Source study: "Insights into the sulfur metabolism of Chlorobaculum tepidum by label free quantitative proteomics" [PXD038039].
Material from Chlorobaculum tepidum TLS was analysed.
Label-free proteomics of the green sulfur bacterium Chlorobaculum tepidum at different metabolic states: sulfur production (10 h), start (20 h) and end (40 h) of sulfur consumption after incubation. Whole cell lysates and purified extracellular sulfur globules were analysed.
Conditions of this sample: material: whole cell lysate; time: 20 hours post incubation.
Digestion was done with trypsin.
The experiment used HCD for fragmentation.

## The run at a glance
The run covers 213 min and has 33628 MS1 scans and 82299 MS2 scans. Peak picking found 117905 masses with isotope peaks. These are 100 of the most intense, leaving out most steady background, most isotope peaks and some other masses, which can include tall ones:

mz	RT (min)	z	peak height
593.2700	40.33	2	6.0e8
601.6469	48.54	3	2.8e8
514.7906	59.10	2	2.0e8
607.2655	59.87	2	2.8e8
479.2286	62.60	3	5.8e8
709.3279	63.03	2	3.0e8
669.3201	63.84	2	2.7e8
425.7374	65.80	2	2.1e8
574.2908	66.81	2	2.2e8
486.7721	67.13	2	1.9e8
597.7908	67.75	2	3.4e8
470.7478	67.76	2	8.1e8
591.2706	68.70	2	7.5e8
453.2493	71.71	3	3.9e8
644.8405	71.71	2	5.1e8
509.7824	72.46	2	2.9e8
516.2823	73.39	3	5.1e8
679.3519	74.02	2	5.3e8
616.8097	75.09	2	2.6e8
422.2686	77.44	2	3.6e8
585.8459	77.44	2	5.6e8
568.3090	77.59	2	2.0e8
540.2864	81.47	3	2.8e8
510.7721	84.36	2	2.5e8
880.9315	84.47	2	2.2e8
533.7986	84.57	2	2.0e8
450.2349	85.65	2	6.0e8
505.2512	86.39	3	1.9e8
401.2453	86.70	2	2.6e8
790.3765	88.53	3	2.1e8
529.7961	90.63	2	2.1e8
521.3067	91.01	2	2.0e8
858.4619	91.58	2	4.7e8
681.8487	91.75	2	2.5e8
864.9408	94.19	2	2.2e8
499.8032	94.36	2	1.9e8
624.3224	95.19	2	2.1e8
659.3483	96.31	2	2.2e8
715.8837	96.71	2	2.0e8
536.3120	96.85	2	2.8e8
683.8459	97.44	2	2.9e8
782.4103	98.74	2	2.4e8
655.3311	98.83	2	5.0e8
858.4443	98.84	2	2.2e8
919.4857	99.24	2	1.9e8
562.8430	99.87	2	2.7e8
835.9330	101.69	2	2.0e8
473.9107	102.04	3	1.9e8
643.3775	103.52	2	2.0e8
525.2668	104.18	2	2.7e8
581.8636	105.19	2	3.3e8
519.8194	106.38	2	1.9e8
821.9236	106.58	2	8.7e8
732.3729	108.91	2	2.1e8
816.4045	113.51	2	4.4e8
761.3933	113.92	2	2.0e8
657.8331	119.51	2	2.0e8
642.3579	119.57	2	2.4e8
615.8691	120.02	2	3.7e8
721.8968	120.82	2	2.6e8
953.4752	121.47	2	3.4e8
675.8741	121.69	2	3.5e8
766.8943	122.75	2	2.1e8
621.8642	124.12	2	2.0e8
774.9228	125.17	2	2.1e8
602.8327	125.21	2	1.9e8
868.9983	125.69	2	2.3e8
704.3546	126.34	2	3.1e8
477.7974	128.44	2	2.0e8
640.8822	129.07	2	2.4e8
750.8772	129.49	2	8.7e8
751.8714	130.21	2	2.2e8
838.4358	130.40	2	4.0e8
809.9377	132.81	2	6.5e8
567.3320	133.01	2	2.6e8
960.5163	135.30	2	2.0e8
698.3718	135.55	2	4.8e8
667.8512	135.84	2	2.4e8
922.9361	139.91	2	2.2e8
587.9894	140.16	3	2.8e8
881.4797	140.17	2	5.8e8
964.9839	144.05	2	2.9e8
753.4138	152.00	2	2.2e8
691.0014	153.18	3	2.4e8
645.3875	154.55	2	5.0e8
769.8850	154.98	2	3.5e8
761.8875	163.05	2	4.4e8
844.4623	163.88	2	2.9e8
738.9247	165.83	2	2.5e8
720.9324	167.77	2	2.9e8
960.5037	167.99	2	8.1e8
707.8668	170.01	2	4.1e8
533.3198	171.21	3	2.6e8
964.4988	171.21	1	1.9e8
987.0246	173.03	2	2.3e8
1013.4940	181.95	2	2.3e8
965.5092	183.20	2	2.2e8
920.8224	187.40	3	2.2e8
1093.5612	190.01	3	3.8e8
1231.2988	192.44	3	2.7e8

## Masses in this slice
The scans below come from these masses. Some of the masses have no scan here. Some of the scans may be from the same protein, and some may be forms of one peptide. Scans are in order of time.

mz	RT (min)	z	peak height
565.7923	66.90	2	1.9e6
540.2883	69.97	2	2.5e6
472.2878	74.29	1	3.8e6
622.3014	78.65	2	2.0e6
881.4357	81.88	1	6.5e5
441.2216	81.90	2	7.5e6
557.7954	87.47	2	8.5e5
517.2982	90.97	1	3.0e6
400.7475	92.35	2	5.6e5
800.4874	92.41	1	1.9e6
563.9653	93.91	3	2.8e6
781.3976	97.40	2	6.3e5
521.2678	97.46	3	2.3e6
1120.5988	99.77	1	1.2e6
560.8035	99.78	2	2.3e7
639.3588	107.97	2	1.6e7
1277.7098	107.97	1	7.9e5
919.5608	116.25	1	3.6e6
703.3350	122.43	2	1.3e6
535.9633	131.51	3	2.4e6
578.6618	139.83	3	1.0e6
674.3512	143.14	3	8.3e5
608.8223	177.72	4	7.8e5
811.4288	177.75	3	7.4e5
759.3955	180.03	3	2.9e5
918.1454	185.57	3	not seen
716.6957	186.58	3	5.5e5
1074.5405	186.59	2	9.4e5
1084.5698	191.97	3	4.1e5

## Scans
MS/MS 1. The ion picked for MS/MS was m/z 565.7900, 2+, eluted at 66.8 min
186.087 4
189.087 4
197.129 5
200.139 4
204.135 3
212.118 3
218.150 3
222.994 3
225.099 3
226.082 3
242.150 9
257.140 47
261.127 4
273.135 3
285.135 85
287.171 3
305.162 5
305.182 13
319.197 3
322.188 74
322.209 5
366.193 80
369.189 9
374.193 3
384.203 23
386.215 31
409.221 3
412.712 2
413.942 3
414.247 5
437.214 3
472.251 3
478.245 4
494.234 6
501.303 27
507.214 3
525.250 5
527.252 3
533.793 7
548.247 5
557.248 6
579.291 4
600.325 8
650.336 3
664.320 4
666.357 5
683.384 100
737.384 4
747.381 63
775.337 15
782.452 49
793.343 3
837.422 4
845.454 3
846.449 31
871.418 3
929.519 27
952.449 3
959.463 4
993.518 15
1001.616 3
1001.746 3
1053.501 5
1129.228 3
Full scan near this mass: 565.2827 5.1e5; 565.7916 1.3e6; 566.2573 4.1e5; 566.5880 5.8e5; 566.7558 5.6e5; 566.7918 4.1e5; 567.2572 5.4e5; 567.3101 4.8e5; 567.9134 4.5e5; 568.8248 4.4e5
Annotation: 197.129 = internal-VP; 257.140 = a2; 285.135 = b2; 366.193 = b3-H2O; 374.193 = y7^2; 384.203 = b3; 414.247 = y4-CH4SO; 478.245 = y4; 533.793 = precursor-CH4SO^2; 579.291 = y5; 683.384 = y7-CH4SO; 747.381 = y7; 782.452 = y8-CH4SO; 846.449 = y8; 929.519 = y9-CH4SO; 993.518 = y9
Best hit: HFVPATGM[Oxidation]VR
Certainty: 99%
From: Heterodisulfide reductase, subunit C/succinate dehydrogenase, subunit C (CT1245, Q8KD12)

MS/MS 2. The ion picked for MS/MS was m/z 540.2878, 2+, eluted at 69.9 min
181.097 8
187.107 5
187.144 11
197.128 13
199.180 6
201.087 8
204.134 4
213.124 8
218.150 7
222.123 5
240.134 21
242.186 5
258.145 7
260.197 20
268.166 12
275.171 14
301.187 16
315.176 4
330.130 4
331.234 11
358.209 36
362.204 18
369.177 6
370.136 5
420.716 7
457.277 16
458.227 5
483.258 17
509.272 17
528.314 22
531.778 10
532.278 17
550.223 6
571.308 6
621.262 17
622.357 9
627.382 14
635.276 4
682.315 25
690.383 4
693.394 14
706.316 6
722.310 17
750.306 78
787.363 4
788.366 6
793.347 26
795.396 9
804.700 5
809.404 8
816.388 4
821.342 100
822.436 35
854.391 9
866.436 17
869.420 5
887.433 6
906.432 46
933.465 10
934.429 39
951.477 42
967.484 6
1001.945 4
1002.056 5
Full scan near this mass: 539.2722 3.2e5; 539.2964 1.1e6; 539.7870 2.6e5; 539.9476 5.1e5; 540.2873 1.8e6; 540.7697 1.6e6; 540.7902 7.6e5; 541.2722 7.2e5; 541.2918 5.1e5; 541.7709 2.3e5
Annotation: nothing assigned
Best hit: no confident match
Several fragments fit a peptide of similar m/z: GNSGAYEAALK (2+), giving 260.197 = y2; 331.234 = y3; 550.223 = b6; 750.306 = b8; 821.342 = b9; 822.436 = y8; 934.429 = b10

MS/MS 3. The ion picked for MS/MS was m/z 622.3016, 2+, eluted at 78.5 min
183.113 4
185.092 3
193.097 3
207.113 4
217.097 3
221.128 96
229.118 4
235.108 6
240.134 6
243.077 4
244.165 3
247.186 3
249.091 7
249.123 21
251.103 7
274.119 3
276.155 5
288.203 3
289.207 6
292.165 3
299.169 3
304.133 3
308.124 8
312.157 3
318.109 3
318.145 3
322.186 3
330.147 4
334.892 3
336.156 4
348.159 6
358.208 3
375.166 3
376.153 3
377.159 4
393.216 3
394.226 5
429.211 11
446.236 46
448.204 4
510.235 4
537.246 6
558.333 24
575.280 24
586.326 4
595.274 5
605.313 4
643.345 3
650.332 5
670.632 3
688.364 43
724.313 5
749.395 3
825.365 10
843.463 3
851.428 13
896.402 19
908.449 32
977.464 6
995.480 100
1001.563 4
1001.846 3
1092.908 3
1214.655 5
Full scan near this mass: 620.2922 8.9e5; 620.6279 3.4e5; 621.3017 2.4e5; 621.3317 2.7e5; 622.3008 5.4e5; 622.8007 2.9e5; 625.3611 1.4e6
Annotation: 185.092 = internal-PS; 207.113 = internal-FS-CO; 217.097 = internal-FS-H2O; 221.128 = a2; 235.108 = internal-FS; 249.123 = b2; 308.124 = internal-SGY; 318.145 = b3-H2O; 336.156 = b3; 375.166 = b4-H2O; 429.211 = y4-NH3; 446.236 = y4; 575.280 = y5; 688.364 = y6; 851.428 = y7; 908.449 = y8; 977.464 = y9-H2O; 995.480 = y9
Best hit: TFSGYIEPSSR
Certainty: 99%
From: DNA polymerase III subunit delta (CT1948, Q8KB46)

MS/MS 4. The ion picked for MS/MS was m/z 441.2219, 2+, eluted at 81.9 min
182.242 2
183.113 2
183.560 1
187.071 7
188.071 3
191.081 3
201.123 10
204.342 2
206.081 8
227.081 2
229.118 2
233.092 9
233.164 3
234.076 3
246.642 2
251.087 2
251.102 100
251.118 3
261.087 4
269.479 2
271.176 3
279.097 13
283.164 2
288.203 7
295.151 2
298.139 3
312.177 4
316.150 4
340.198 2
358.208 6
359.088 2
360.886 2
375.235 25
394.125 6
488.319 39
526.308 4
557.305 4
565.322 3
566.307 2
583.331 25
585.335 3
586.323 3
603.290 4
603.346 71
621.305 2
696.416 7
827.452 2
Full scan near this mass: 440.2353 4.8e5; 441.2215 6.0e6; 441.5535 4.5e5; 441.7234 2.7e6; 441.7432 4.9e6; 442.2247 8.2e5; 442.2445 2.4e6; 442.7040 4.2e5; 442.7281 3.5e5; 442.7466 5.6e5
Annotation: 183.113 = internal-IS-H2O; 201.123 = internal-IS; 229.118 = internal-DI; 251.102 = a2; 261.087 = b2-H2O; 271.176 = y2-NH3; 279.097 = b2; 288.203 = y2; 298.139 = internal-DIS-H2O; 316.150 = internal-DIS; 358.208 = y3-NH3; 375.235 = y3; 394.125 = b3; 488.319 = y4; 585.335 = y5-H2O; 586.323 = y5-NH3; 603.346 = y5
Best hit: DYDISIR
Certainty: 99%
From: Heterodisulfide reductase, subunit C/succinate dehydrogenase, subunit C (CT1245, Q8KD12)

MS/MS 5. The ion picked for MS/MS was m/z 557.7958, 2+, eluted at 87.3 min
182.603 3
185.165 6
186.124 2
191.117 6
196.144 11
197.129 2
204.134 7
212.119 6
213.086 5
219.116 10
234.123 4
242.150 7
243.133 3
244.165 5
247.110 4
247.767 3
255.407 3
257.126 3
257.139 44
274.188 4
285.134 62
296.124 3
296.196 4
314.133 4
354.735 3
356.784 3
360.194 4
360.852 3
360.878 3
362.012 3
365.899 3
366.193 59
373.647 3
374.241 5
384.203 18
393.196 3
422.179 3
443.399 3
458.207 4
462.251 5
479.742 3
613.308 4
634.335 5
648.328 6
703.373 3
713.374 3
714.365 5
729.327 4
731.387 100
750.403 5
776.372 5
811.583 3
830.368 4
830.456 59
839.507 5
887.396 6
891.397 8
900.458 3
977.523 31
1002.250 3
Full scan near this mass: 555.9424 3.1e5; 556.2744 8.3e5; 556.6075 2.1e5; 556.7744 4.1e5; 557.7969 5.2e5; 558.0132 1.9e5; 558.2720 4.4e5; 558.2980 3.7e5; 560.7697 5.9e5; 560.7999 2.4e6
Compared with scan 1, the neutral mass is about 15.99 Da lighter. The peaks in common include that scan's b2 and b3. Shifted by that mass: that scan's y4 to 462.251, y7 to 731.387, y8 to 830.456, y9 to 977.523.
Annotation: 197.129 = internal-VP; 257.139 = a2; 274.188 = y2; 285.134 = b2; 384.203 = b3; 458.207 = internal-PATGM; 462.251 = y4; 634.335 = y6; 713.374 = y7-H2O; 714.365 = y7-NH3; 731.387 = y7; 830.456 = y8; 977.523 = y9
Best hit: HFVPATGMVR
Certainty: 99%
From: Heterodisulfide reductase, subunit C/succinate dehydrogenase, subunit C (CT1245, Q8KD12)

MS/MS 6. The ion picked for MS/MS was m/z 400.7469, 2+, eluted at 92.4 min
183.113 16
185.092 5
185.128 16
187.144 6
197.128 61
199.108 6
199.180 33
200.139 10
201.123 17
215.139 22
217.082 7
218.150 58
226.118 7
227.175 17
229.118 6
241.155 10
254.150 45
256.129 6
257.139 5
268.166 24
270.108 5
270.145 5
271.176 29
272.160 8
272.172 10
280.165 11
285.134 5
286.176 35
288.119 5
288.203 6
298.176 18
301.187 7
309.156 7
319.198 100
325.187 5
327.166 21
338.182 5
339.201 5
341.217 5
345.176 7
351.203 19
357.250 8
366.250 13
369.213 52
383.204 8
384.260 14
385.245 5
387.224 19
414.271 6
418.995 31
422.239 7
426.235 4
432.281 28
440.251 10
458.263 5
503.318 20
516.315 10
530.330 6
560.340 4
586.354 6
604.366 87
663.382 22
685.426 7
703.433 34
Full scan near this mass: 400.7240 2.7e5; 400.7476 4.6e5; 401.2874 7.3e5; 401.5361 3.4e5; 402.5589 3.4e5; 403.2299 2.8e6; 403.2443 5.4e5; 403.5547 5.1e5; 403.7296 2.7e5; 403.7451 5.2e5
Annotation: 185.128 = internal-AI; 187.144 = internal-IT-CO; 197.128 = b2; 200.139 = y2-H2O; 201.123 = y2-NH3; 215.139 = internal-IT; 218.150 = y2; 254.150 = internal-VTA-H2O; 268.166 = internal-TAI-H2O; 272.160 = internal-VTA; 280.165 = b3-H2O; 286.176 = internal-TAI; 298.176 = b3; 301.187 = y3-H2O; 319.198 = y3; 341.217 = a4; 351.203 = b4-H2O; 369.213 = b4; 385.245 = internal-VTAI; 387.224 = internal-TAIT; 414.271 = y4-H2O; 432.281 = y4; 503.318 = y5; 586.354 = y6-H2O; 604.366 = y6; 685.426 = y7-H2O; 703.433 = y7
Best hit: PVTAITAK
Certainty: 99%
From: Heterodisulfide reductase, subunit C/succinate dehydrogenase, subunit C (CT1245, Q8KD12)

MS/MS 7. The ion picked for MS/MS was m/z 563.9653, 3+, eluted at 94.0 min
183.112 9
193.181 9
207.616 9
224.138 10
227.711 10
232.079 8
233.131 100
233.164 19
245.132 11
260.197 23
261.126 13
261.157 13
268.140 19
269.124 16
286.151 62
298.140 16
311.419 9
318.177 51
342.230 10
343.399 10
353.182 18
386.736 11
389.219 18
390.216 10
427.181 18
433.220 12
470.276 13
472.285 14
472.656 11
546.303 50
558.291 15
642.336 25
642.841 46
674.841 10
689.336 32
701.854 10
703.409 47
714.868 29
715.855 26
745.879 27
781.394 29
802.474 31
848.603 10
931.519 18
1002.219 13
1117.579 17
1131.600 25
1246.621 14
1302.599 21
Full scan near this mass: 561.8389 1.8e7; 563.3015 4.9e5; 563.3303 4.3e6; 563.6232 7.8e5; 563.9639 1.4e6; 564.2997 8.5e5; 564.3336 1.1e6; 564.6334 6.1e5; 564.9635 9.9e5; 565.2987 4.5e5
Annotation: 183.112 = b2-NH3; 260.197 = y2; 386.736 = y6^2; 558.291 = precursor-NH3^3; 642.336 = b6-H2O; 689.336 = y11^2; 715.855 = b12^2; 745.879 = y12^2; 781.394 = y13^2; 1117.579 = y9; 1246.621 = y10
Best hit: KALMESEELRNELK
Certainty: 99%
From: Heterodisulfide reductase, subunit C/succinate dehydrogenase, subunit C (CT1245, Q8KD12)

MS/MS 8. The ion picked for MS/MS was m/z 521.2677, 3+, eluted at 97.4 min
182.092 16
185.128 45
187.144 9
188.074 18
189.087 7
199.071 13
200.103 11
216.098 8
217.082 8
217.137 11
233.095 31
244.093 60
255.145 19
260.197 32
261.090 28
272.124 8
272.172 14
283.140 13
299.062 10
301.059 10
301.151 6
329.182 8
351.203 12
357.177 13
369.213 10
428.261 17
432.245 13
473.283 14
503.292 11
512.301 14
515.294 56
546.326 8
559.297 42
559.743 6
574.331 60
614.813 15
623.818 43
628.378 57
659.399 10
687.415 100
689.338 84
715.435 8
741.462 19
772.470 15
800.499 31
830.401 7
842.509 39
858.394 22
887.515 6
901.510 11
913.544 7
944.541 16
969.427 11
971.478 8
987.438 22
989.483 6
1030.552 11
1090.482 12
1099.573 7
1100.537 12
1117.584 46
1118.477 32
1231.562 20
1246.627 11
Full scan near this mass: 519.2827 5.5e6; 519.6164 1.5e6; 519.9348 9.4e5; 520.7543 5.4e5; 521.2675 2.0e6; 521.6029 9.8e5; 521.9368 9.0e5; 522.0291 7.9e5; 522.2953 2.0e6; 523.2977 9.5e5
Compared with scan 7, the neutral mass is about 128.09 Da lighter. Recurring here: scan 7's y2, y9, y10 and y11^2.
Annotation: 185.128 = b2; 260.197 = y2; 357.177 = internal-NEL; 559.297 = y9^2; 614.813 = y10-H2O^2; 623.818 = y10^2; 689.338 = y11^2; 772.470 = y6; 901.510 = y7; 1030.552 = y8; 1099.573 = y9-H2O; 1117.584 = y9; 1246.627 = y10
Best hit: ALMESEELRNELK
Certainty: 99%
From: Heterodisulfide reductase, subunit C/succinate dehydrogenase, subunit C (CT1245, Q8KD12)

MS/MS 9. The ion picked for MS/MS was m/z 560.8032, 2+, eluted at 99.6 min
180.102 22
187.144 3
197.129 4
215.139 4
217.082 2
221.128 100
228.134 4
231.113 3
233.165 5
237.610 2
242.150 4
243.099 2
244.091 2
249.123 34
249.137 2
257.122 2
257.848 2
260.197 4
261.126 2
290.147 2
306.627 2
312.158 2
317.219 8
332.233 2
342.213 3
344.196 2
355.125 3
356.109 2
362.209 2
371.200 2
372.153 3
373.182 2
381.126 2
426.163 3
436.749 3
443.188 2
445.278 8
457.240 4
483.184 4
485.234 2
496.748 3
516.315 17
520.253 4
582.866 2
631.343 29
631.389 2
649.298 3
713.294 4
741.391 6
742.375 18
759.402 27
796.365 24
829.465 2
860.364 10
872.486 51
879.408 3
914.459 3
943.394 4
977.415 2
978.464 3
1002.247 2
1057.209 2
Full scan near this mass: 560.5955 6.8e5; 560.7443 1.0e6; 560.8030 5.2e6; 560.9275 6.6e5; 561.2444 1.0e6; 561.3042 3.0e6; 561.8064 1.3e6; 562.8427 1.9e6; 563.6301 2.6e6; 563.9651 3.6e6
Annotation: 221.128 = a2; 231.113 = b2-H2O; 242.150 = internal-LQ; 244.091 = internal-QD; 249.123 = b2; 260.197 = y2; 317.219 = y3; 344.196 = b3-H2O; 362.209 = b3; 371.200 = y8-H2O^2; 372.153 = internal-QDAG; 436.749 = y9^2; 445.278 = y5; 516.315 = y6; 631.343 = y7; 741.391 = y8-H2O; 742.375 = y8-NH3; 759.402 = y8; 872.486 = y9
Best hit: TFLQDAGAGLK
Certainty: 99%
From: Heterodisulfide reductase, subunit C/succinate dehydrogenase, subunit C (CT1245, Q8KD12)

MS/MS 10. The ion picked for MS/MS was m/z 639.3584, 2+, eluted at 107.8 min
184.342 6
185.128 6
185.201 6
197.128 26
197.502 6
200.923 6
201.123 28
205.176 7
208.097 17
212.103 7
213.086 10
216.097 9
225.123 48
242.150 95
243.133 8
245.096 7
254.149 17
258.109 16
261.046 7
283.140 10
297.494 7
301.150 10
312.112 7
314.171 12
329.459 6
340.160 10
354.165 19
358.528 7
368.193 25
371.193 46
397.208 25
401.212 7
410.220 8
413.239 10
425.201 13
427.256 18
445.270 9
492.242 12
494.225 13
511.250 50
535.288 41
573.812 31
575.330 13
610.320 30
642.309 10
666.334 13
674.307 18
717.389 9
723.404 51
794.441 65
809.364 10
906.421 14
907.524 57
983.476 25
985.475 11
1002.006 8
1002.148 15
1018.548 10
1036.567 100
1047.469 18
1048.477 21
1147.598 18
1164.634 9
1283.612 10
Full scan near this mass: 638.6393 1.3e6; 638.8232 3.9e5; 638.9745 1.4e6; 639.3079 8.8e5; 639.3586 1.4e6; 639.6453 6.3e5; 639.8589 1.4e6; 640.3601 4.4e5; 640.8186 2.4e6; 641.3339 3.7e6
Annotation: 185.128 = internal-LA; 225.123 = b2-NH3; 242.150 = b2; 243.133 = internal-EL; 258.109 = internal-QE; 283.140 = internal-VNS-H2O; 301.150 = internal-VNS; 314.171 = internal-ELA; 354.165 = b3-NH3; 371.193 = b3; 397.208 = y3; 427.256 = internal-ELAL; 494.225 = y4-NH3; 511.250 = y4; 573.812 = y10-H2O^2; 610.320 = y5; 723.404 = y6; 794.441 = y7; 907.524 = y8; 1018.548 = y9-H2O; 1036.567 = y9; 1147.598 = y10-NH3; 1164.634 = y10
Best hit: LQELALVNSYK
Certainty: 99%
From: Heterodisulfide reductase, subunit C/succinate dehydrogenase, subunit C (CT1245, Q8KD12)

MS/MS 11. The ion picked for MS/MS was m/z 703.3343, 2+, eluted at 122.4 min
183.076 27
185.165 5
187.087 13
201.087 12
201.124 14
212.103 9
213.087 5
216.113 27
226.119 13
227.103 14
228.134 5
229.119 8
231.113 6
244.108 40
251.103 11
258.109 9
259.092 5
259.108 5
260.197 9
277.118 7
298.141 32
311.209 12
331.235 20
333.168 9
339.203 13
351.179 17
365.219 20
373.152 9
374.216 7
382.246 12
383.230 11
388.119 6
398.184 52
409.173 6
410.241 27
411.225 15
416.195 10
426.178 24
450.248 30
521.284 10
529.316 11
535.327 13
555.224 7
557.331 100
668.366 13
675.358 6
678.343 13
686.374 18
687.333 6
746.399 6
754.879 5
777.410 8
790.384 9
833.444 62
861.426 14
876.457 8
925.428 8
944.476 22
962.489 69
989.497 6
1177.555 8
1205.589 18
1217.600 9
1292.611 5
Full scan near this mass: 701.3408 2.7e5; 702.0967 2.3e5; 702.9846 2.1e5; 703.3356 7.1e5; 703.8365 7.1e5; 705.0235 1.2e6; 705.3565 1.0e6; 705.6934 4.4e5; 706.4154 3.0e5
Annotation: 183.076 = b2-H2O; 201.087 = b2; 258.109 = b3; 260.197 = y2; 298.141 = internal-PEA; 331.235 = y3; 373.152 = internal-GWE; 411.225 = internal-PEAL; 426.178 = b4-H2O; 555.224 = b5-H2O; 557.331 = y5; 668.366 = y6-H2O; 686.374 = y6; 833.444 = y7; 944.476 = y8-H2O; 962.489 = y8; 1205.589 = y10
Best hit: EAGWEFEPEALK
Certainty: 99%
From: DNA polymerase III subunit delta (CT1948, Q8KB46)

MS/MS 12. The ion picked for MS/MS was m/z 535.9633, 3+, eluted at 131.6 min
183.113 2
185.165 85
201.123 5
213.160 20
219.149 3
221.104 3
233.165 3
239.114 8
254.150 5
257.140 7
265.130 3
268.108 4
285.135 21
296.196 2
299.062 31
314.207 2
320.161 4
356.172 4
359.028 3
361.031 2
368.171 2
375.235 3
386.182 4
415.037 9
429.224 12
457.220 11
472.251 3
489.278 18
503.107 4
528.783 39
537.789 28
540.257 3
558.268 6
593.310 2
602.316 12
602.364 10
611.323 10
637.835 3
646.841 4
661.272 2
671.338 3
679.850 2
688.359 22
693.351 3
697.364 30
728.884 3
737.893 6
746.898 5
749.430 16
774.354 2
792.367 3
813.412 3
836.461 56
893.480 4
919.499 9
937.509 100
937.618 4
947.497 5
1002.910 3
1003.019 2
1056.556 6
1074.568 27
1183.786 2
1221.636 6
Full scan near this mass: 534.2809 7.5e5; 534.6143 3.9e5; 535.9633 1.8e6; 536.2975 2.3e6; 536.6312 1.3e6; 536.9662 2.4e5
Annotation: 183.113 = internal-VT-H2O; 185.165 = a2; 201.123 = internal-VT; 213.160 = b2; 221.104 = internal-HT-H2O; 239.114 = internal-HT; 257.140 = internal-FH-CO; 285.135 = internal-FH; 296.196 = b3-H2O; 314.207 = b3; 320.161 = internal-TAF; 356.172 = internal-AFH; 368.171 = internal-FHT-H2O; 375.235 = y3; 386.182 = internal-FHT; 429.224 = b8^2; 457.220 = internal-TAFH; 472.251 = y4-NH3; 489.278 = y4; 528.783 = y9-H2O^2; 537.789 = y9^2; 602.316 = y10-H2O^2; 602.364 = y5; 611.323 = y10^2; 637.835 = y11-H2O^2; 646.841 = y11^2; 688.359 = y12-H2O^2; 697.364 = y12^2; 737.893 = y13-H2O^2; 746.898 = y13^2; 749.430 = y6; 836.461 = y7; 919.499 = y8-H2O; 937.509 = y8; 1056.556 = y9-H2O; 1074.568 = y9; 1221.636 = y10
Best hit: LVTAFHTSFLNTVR
Certainty: 99%
From: Heterodisulfide reductase, subunit C/succinate dehydrogenase, subunit C (CT1245, Q8KD12)

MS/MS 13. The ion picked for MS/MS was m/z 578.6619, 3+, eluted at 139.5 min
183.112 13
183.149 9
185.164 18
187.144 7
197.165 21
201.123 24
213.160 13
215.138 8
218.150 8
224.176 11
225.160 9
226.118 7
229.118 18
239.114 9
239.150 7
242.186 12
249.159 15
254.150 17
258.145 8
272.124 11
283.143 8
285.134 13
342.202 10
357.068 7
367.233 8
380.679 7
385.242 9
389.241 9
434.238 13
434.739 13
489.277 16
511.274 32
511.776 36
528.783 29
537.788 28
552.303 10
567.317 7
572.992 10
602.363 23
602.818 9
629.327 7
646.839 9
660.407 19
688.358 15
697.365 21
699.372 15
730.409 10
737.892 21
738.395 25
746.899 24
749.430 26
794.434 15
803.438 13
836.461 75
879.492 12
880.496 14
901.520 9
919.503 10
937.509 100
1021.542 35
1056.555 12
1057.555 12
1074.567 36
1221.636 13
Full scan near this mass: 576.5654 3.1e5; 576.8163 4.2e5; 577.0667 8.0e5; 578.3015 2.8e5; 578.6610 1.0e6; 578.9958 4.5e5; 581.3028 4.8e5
Against scan 12, the neutral mass is about 128.10 Da heavier. The peaks in common include that scan's y7, y8, y9, y9^2, y10, y11^2, y12^2 and y13^2.
Annotation: 183.112 = internal-VT-H2O; 185.164 = internal-LV-CO; 201.123 = internal-VT; 213.160 = internal-LV; 224.176 = b2-H2O; 225.160 = b2-NH3; 239.114 = internal-HT; 242.186 = b2; 285.134 = internal-FH; 385.242 = internal-LVTA; 489.277 = y4; 528.783 = y9-H2O^2; 537.788 = y9^2; 602.363 = y5; 646.839 = y11^2; 660.407 = b6; 688.358 = y12-H2O^2; 697.365 = y12^2; 737.892 = y13-H2O^2; 738.395 = y13-H2O^2 13C; 746.899 = y13^2; 749.430 = y6; 794.434 = y14-H2O^2; 803.438 = y14^2; 836.461 = y7; 880.496 = b8-H2O; 919.503 = y8-H2O; 937.509 = y8; 1056.555 = y9-H2O; 1057.555 = y9-H2O 13C; 1074.567 = y9; 1221.636 = y10
Best hit: KLVTAFHTSFLNTVR
Certainty: 99%
From: Heterodisulfide reductase, subunit C/succinate dehydrogenase, subunit C (CT1245, Q8KD12)

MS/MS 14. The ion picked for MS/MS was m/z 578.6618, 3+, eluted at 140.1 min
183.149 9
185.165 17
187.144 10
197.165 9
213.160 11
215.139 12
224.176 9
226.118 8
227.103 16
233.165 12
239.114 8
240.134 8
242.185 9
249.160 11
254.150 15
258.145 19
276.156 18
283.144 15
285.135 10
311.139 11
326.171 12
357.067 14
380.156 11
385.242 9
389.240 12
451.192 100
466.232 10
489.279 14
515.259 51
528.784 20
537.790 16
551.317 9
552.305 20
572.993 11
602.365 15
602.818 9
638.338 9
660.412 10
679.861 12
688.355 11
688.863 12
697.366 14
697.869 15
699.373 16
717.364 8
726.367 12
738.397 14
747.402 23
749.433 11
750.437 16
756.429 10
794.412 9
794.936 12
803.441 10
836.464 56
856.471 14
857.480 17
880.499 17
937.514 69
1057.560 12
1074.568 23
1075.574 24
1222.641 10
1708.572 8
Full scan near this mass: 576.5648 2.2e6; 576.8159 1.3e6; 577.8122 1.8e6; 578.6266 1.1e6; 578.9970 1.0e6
Same precursor as scan 13. Shared peaks include that scan's y5, y6, y7, y8, y9, y9^2, y12^2 and y14^2.
Annotation: 224.176 = b2-H2O; 242.185 = b2; 385.242 = internal-LVTA; 489.279 = y4; 528.784 = y9-H2O^2; 537.790 = y9^2; 572.993 = precursor-NH3^3; 602.365 = y5; 660.412 = b6; 688.355 = y12-H2O^2; 697.366 = y12^2; 697.869 = y12^2 13C; 749.433 = y6; 794.936 = y14-NH3^2; 803.441 = y14^2; 836.464 = y7; 880.499 = b8-H2O; 937.514 = y8; 1074.568 = y9; 1075.574 = y9 13C
Best hit: KLVTAFHTSFLNTVR
Certainty: 99%
From: Heterodisulfide reductase, subunit C/succinate dehydrogenase, subunit C (CT1245, Q8KD12)

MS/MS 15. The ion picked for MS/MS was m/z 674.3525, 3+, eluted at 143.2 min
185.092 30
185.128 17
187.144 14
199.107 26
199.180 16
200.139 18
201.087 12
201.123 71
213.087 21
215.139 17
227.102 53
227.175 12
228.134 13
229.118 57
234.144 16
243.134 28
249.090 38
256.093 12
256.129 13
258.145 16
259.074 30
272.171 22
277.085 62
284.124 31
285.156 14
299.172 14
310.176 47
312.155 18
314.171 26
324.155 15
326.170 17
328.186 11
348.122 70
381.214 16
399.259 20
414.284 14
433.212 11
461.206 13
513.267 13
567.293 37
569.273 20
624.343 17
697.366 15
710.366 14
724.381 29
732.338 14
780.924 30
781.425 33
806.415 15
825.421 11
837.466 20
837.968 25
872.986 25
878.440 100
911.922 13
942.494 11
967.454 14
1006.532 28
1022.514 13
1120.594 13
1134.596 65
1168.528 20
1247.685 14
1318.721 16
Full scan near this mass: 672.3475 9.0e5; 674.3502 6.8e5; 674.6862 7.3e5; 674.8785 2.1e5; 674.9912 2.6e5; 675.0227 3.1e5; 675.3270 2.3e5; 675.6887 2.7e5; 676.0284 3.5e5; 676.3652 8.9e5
Annotation: 185.128 = internal-AI; 199.180 = internal-II-CO; 200.139 = internal-AK; 201.087 = internal-EA; 213.087 = b2-CH4SO; 215.139 = internal-IE-CO; 227.175 = internal-II; 243.134 = internal-IE; 249.090 = a2; 259.074 = b2-H2O; 277.085 = b2; 284.124 = b3-CH4SO; 310.176 = y2; 312.155 = internal-PVD; 314.171 = internal-EAI; 348.122 = b3; 381.214 = y3; 433.212 = a4; 461.206 = b4; 567.293 = y4; 569.273 = internal-PVDWA; 624.343 = y11^2; 724.381 = y13^2; 732.338 = internal-PVDWAY; 780.924 = y14^2; 781.425 = y14^2 13C; 837.466 = y15^2; 837.968 = y15^2 13C; 872.986 = y16^2; 878.440 = y7; 1006.532 = y8; 1134.596 = y10; 1247.685 = y11; 1318.721 = y12
Best hit: M[Oxidation]EAIIEALGAKPVDWAYK
Certainty: 99%
From: Heterodisulfide reductase, subunit C/succinate dehydrogenase, subunit C (CT1245, Q8KD12)

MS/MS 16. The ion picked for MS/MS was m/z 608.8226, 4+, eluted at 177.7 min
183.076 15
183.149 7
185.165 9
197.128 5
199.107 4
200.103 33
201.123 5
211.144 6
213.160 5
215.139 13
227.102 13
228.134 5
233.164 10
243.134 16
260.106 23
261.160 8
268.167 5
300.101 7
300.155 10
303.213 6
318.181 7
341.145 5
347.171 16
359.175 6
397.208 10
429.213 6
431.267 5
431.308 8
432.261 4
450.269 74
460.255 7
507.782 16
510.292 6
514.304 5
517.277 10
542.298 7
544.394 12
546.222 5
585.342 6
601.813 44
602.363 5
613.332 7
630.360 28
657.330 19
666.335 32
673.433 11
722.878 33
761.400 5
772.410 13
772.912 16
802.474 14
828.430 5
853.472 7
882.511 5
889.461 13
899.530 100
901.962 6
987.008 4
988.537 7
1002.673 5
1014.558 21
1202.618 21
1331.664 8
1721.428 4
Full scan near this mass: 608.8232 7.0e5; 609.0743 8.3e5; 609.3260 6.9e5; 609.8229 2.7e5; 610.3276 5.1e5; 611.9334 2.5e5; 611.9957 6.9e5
Annotation: 183.076 = b2-NH3; 185.165 = internal-VL-CO; 199.107 = internal-PE-CO; 200.103 = b2; 213.160 = internal-VL; 215.139 = internal-LE-CO; 227.102 = internal-PE; 228.134 = internal-QV; 233.164 = internal-FI-CO; 243.134 = internal-LE; 260.106 = internal-MQ; 261.160 = internal-FI; 268.167 = y6^3; 300.155 = internal-LEG; 303.213 = y2; 318.181 = internal-FIG; 347.171 = b3; 359.175 = internal-MQV; 431.267 = internal-FIGI; 431.308 = y3; 432.261 = a4; 450.269 = y7^2; 460.255 = b4; 507.782 = y8^2; 517.277 = b5; 544.394 = y4; 601.813 = y10^2; 602.363 = a6; 613.332 = b6-NH3; 630.360 = b6; 657.330 = y11-H2O^2; 666.335 = y11^2; 673.433 = y5; 722.878 = y12^2; 761.400 = b7; 772.410 = y13^2; 772.912 = y13^2 13C; 802.474 = y6; 882.511 = y7-NH3; 889.461 = b8; 899.530 = y7; 901.962 = y15^2; 987.008 = y17^2; 1014.558 = y8; 1202.618 = y10; 1331.664 = y11
Best hit: AQFIGIMQVLEGMDPEEIKKR
Certainty: 99%
From: Heterodisulfide reductase, subunit C/succinate dehydrogenase, subunit C (CT1245, Q8KD12)

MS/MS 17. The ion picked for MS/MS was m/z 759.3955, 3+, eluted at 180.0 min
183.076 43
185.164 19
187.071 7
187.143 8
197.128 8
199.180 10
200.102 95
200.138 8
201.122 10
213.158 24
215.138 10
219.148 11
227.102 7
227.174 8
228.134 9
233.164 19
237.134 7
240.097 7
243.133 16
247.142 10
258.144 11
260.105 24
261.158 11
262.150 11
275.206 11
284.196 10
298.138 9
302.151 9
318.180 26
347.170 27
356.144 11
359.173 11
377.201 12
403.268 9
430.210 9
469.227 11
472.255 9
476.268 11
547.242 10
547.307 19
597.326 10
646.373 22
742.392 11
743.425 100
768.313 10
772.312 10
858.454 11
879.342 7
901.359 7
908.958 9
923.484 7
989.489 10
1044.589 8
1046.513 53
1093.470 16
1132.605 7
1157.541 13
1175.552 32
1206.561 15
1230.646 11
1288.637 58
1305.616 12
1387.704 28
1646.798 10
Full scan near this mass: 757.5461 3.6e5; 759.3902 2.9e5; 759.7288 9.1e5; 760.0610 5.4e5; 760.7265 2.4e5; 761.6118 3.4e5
Against scan 16, this peptide measures about 156.10 Da lighter. Recurring here: that scan's b2 and b3. Moved by the same mass: that scan's y3 to 275.206 (y2 here), y6 to 646.373 (y5 here), y7 to 743.425 (y6 here), y8 to 858.454 (y7 here), y10 to 1046.513 (y9 here).
Annotation: 183.076 = b2-NH3; 185.164 = internal-VL-CO; 187.071 = internal-EG; 200.102 = b2; 200.138 = internal-QV-CO; 213.158 = internal-VL; 215.138 = internal-LE-CO; 227.102 = internal-PE; 228.134 = internal-QV; 233.164 = internal-FI-CO; 243.133 = internal-LE; 260.105 = internal-MQ; 261.158 = internal-FI; 275.206 = y2; 284.196 = internal-IGI; 302.151 = internal-GIM; 318.180 = internal-FIG; 347.170 = b3; 356.144 = internal-PEE; 359.173 = internal-MQV; 430.210 = internal-GIMQ; 469.227 = internal-PEEI; 472.255 = internal-IMQV; 646.373 = y5; 743.425 = y6; 858.454 = y7; 908.958 = y16^2; 989.489 = y8; 1046.513 = y9; 1157.541 = y10-H2O; 1175.552 = y10; 1230.646 = b11; 1288.637 = y11; 1387.704 = y12; 1646.798 = y14
Best hit: AQFIGIMQVLEGMDPEEIKK
Certainty: 99%
From: Heterodisulfide reductase, subunit C/succinate dehydrogenase, subunit C (CT1245, Q8KD12)

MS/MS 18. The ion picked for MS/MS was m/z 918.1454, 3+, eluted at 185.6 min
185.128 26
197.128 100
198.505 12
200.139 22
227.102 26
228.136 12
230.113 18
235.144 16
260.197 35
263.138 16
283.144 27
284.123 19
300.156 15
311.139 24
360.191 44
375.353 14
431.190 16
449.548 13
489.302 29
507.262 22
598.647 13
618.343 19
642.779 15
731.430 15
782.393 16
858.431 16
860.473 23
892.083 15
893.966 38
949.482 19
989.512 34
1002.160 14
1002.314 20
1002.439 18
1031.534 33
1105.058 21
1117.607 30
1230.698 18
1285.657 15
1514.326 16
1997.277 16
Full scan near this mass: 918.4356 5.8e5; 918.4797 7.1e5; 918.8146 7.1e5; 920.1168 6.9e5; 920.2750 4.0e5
Annotation: 185.128 = b2; 260.197 = y2; 284.123 = internal-GPE; 360.191 = internal-PVY; 489.302 = y4; 507.262 = internal-PVYF; 618.343 = y5; 731.430 = y6; 860.473 = y7; 893.966 = y15^2; 949.482 = b8-NH3; 989.512 = y8; 1031.534 = y17^2; 1105.058 = y18^2; 1117.607 = y9; 1230.698 = y10
Best hit: IAPVYFFQGPESWLKEEIETQLK
Certainty: 99%
From: DNA polymerase III subunit delta (CT1948, Q8KB46)

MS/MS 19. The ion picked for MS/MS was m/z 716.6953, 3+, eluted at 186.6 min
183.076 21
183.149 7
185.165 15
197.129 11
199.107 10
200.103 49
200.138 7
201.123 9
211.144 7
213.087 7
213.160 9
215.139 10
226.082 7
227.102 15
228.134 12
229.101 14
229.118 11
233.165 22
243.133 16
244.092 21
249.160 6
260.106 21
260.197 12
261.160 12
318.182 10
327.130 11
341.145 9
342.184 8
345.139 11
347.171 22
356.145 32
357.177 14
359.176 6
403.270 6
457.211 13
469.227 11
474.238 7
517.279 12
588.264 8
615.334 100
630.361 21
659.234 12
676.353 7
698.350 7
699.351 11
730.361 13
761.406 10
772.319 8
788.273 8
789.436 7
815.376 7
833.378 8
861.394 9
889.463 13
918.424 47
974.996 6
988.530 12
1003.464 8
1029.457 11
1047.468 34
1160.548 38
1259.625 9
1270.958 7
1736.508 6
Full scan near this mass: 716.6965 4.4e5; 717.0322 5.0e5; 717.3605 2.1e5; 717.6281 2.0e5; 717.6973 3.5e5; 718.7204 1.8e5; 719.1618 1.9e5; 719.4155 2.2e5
Compared with scan 17, this peptide measures about 128.10 Da lighter. Shared peaks include scan 17's b2 and b3. Moved by the same mass: that scan's y6 to 615.334 (y5 here), y7 to 730.361 (y6 here), y8 to 861.394 (y7 here), y9 to 918.424 (y8 here), y10 to 1047.468 (y9 here).
Annotation: 183.076 = b2-NH3; 185.165 = internal-VL-CO; 199.107 = internal-PE-CO; 200.103 = b2; 200.138 = internal-QV-CO; 213.087 = internal-DP; 213.160 = internal-VL; 215.139 = internal-LE-CO; 227.102 = internal-PE; 228.134 = internal-QV; 233.165 = internal-FI-CO; 243.133 = internal-LE; 260.106 = internal-MQ; 260.197 = y2; 261.160 = internal-FI; 318.182 = internal-FIG; 347.171 = b3; 356.145 = internal-PEE; 359.176 = internal-MQV; 469.227 = internal-PEEI; 517.279 = b5; 615.334 = y5; 630.361 = b6; 730.361 = y6; 761.406 = b7; 861.394 = y7; 889.463 = b8; 918.424 = y8; 974.996 = y17^2; 988.530 = b9; 1029.457 = y9-H2O; 1047.468 = y9; 1160.548 = y10; 1259.625 = y11
Best hit: AQFIGIMQVLEGMDPEEIK
Certainty: 99%
From: Heterodisulfide reductase, subunit C/succinate dehydrogenase, subunit C (CT1245, Q8KD12)

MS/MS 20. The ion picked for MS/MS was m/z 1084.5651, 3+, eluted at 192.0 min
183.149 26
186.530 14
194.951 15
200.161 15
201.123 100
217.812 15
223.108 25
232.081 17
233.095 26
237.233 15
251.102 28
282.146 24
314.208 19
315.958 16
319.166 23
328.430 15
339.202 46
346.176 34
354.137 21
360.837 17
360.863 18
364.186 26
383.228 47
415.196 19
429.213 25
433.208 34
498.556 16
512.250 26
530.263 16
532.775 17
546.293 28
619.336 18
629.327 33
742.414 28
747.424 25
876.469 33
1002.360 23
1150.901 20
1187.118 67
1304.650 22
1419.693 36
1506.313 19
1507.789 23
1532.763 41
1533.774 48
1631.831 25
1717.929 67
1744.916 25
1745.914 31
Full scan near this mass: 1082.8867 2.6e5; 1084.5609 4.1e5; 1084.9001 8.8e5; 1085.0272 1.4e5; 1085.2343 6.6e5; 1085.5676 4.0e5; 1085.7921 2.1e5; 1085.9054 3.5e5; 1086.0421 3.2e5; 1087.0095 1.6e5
Annotation: 201.123 = b2; 282.146 = internal-PPS; 314.208 = b3; 346.176 = internal-LSY-H2O; 364.186 = internal-LSY; 383.228 = b4-H2O; 429.213 = internal-PPSF; 433.208 = internal-PSFT; 530.263 = internal-PPSFT; 546.293 = b5-H2O; 619.336 = y5; 629.327 = internal-PPSFTV; 747.424 = y6; 876.469 = y7; 1187.118 = y21^2; 1304.650 = y11; 1419.693 = y12; 1507.789 = b14; 1532.763 = y13; 1533.774 = y13 13C; 1631.831 = y14; 1744.916 = y15; 1745.914 = y15 13C
Best hit: SLLSYLSDPPSFTVLVLDADEIEKTELEK
Certainty: 90%
From: DNA polymerase III subunit delta (CT1948, Q8KB46)

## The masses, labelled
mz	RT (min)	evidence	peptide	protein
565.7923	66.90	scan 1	HFVPATGM[Oxidation]VR	Heterodisulfide reductase, subunit C/succinate dehydrogenase, subunit C (Q8KD12)
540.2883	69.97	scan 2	no label	-
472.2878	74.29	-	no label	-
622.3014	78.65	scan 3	TFSGYIEPSSR	DNA polymerase III subunit delta (Q8KB46)
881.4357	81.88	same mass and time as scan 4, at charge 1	DYDISIR	Heterodisulfide reductase, subunit C/succinate dehydrogenase, subunit C (Q8KD12)
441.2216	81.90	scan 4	DYDISIR	Heterodisulfide reductase, subunit C/succinate dehydrogenase, subunit C (Q8KD12)
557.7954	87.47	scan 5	HFVPATGMVR	Heterodisulfide reductase, subunit C/succinate dehydrogenase, subunit C (Q8KD12)
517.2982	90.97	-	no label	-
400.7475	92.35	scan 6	PVTAITAK	Heterodisulfide reductase, subunit C/succinate dehydrogenase, subunit C (Q8KD12)
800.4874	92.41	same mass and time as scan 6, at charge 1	PVTAITAK	Heterodisulfide reductase, subunit C/succinate dehydrogenase, subunit C (Q8KD12)
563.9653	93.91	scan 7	KALMESEELRNELK	Heterodisulfide reductase, subunit C/succinate dehydrogenase, subunit C (Q8KD12)
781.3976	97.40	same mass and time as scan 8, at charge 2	ALMESEELRNELK	Heterodisulfide reductase, subunit C/succinate dehydrogenase, subunit C (Q8KD12)
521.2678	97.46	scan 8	ALMESEELRNELK	Heterodisulfide reductase, subunit C/succinate dehydrogenase, subunit C (Q8KD12)
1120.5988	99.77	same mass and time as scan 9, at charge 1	TFLQDAGAGLK	Heterodisulfide reductase, subunit C/succinate dehydrogenase, subunit C (Q8KD12)
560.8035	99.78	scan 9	TFLQDAGAGLK	Heterodisulfide reductase, subunit C/succinate dehydrogenase, subunit C (Q8KD12)
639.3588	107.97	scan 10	LQELALVNSYK	Heterodisulfide reductase, subunit C/succinate dehydrogenase, subunit C (Q8KD12)
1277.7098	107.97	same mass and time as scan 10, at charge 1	LQELALVNSYK	Heterodisulfide reductase, subunit C/succinate dehydrogenase, subunit C (Q8KD12)
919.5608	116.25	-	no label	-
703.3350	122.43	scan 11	EAGWEFEPEALK	DNA polymerase III subunit delta (Q8KB46)
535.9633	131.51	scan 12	LVTAFHTSFLNTVR	Heterodisulfide reductase, subunit C/succinate dehydrogenase, subunit C (Q8KD12)
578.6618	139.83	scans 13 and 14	KLVTAFHTSFLNTVR	Heterodisulfide reductase, subunit C/succinate dehydrogenase, subunit C (Q8KD12)
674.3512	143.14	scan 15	M[Oxidation]EAIIEALGAKPVDWAYK	Heterodisulfide reductase, subunit C/succinate dehydrogenase, subunit C (Q8KD12)
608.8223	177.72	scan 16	AQFIGIMQVLEGMDPEEIKKR	Heterodisulfide reductase, subunit C/succinate dehydrogenase, subunit C (Q8KD12)
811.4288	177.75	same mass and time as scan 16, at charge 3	AQFIGIMQVLEGMDPEEIKKR	Heterodisulfide reductase, subunit C/succinate dehydrogenase, subunit C (Q8KD12)
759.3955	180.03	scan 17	AQFIGIMQVLEGMDPEEIKK	Heterodisulfide reductase, subunit C/succinate dehydrogenase, subunit C (Q8KD12)
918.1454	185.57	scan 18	IAPVYFFQGPESWLKEEIETQLK	DNA polymerase III subunit delta (Q8KB46)
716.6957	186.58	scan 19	AQFIGIMQVLEGMDPEEIK	Heterodisulfide reductase, subunit C/succinate dehydrogenase, subunit C (Q8KD12)
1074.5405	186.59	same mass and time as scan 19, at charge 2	AQFIGIMQVLEGMDPEEIK	Heterodisulfide reductase, subunit C/succinate dehydrogenase, subunit C (Q8KD12)
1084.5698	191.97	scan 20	SLLSYLSDPPSFTVLVLDADEIEKTELEK	DNA polymerase III subunit delta (Q8KB46)

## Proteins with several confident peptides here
- Scans 1, 4, 5, 6, 7, 8, 9, 10, 12, 13, 14, 15, 16, 17 and 19: 13 peptides of Heterodisulfide reductase, subunit C/succinate dehydrogenase, subunit C (CT1245, Q8KD12). These scans cover residues 109-123, 128-138, 143-153, 162-169, 231-237, 304-317, 328-348, 384-401 and 489-498 of its 500 residues.
- Scans 3, 11, 18 and 20: 4 peptides of DNA polymerase III subunit delta (CT1948, Q8KB46). These scans cover residues 13-35, 101-129 and 158-180 of its 346 residues.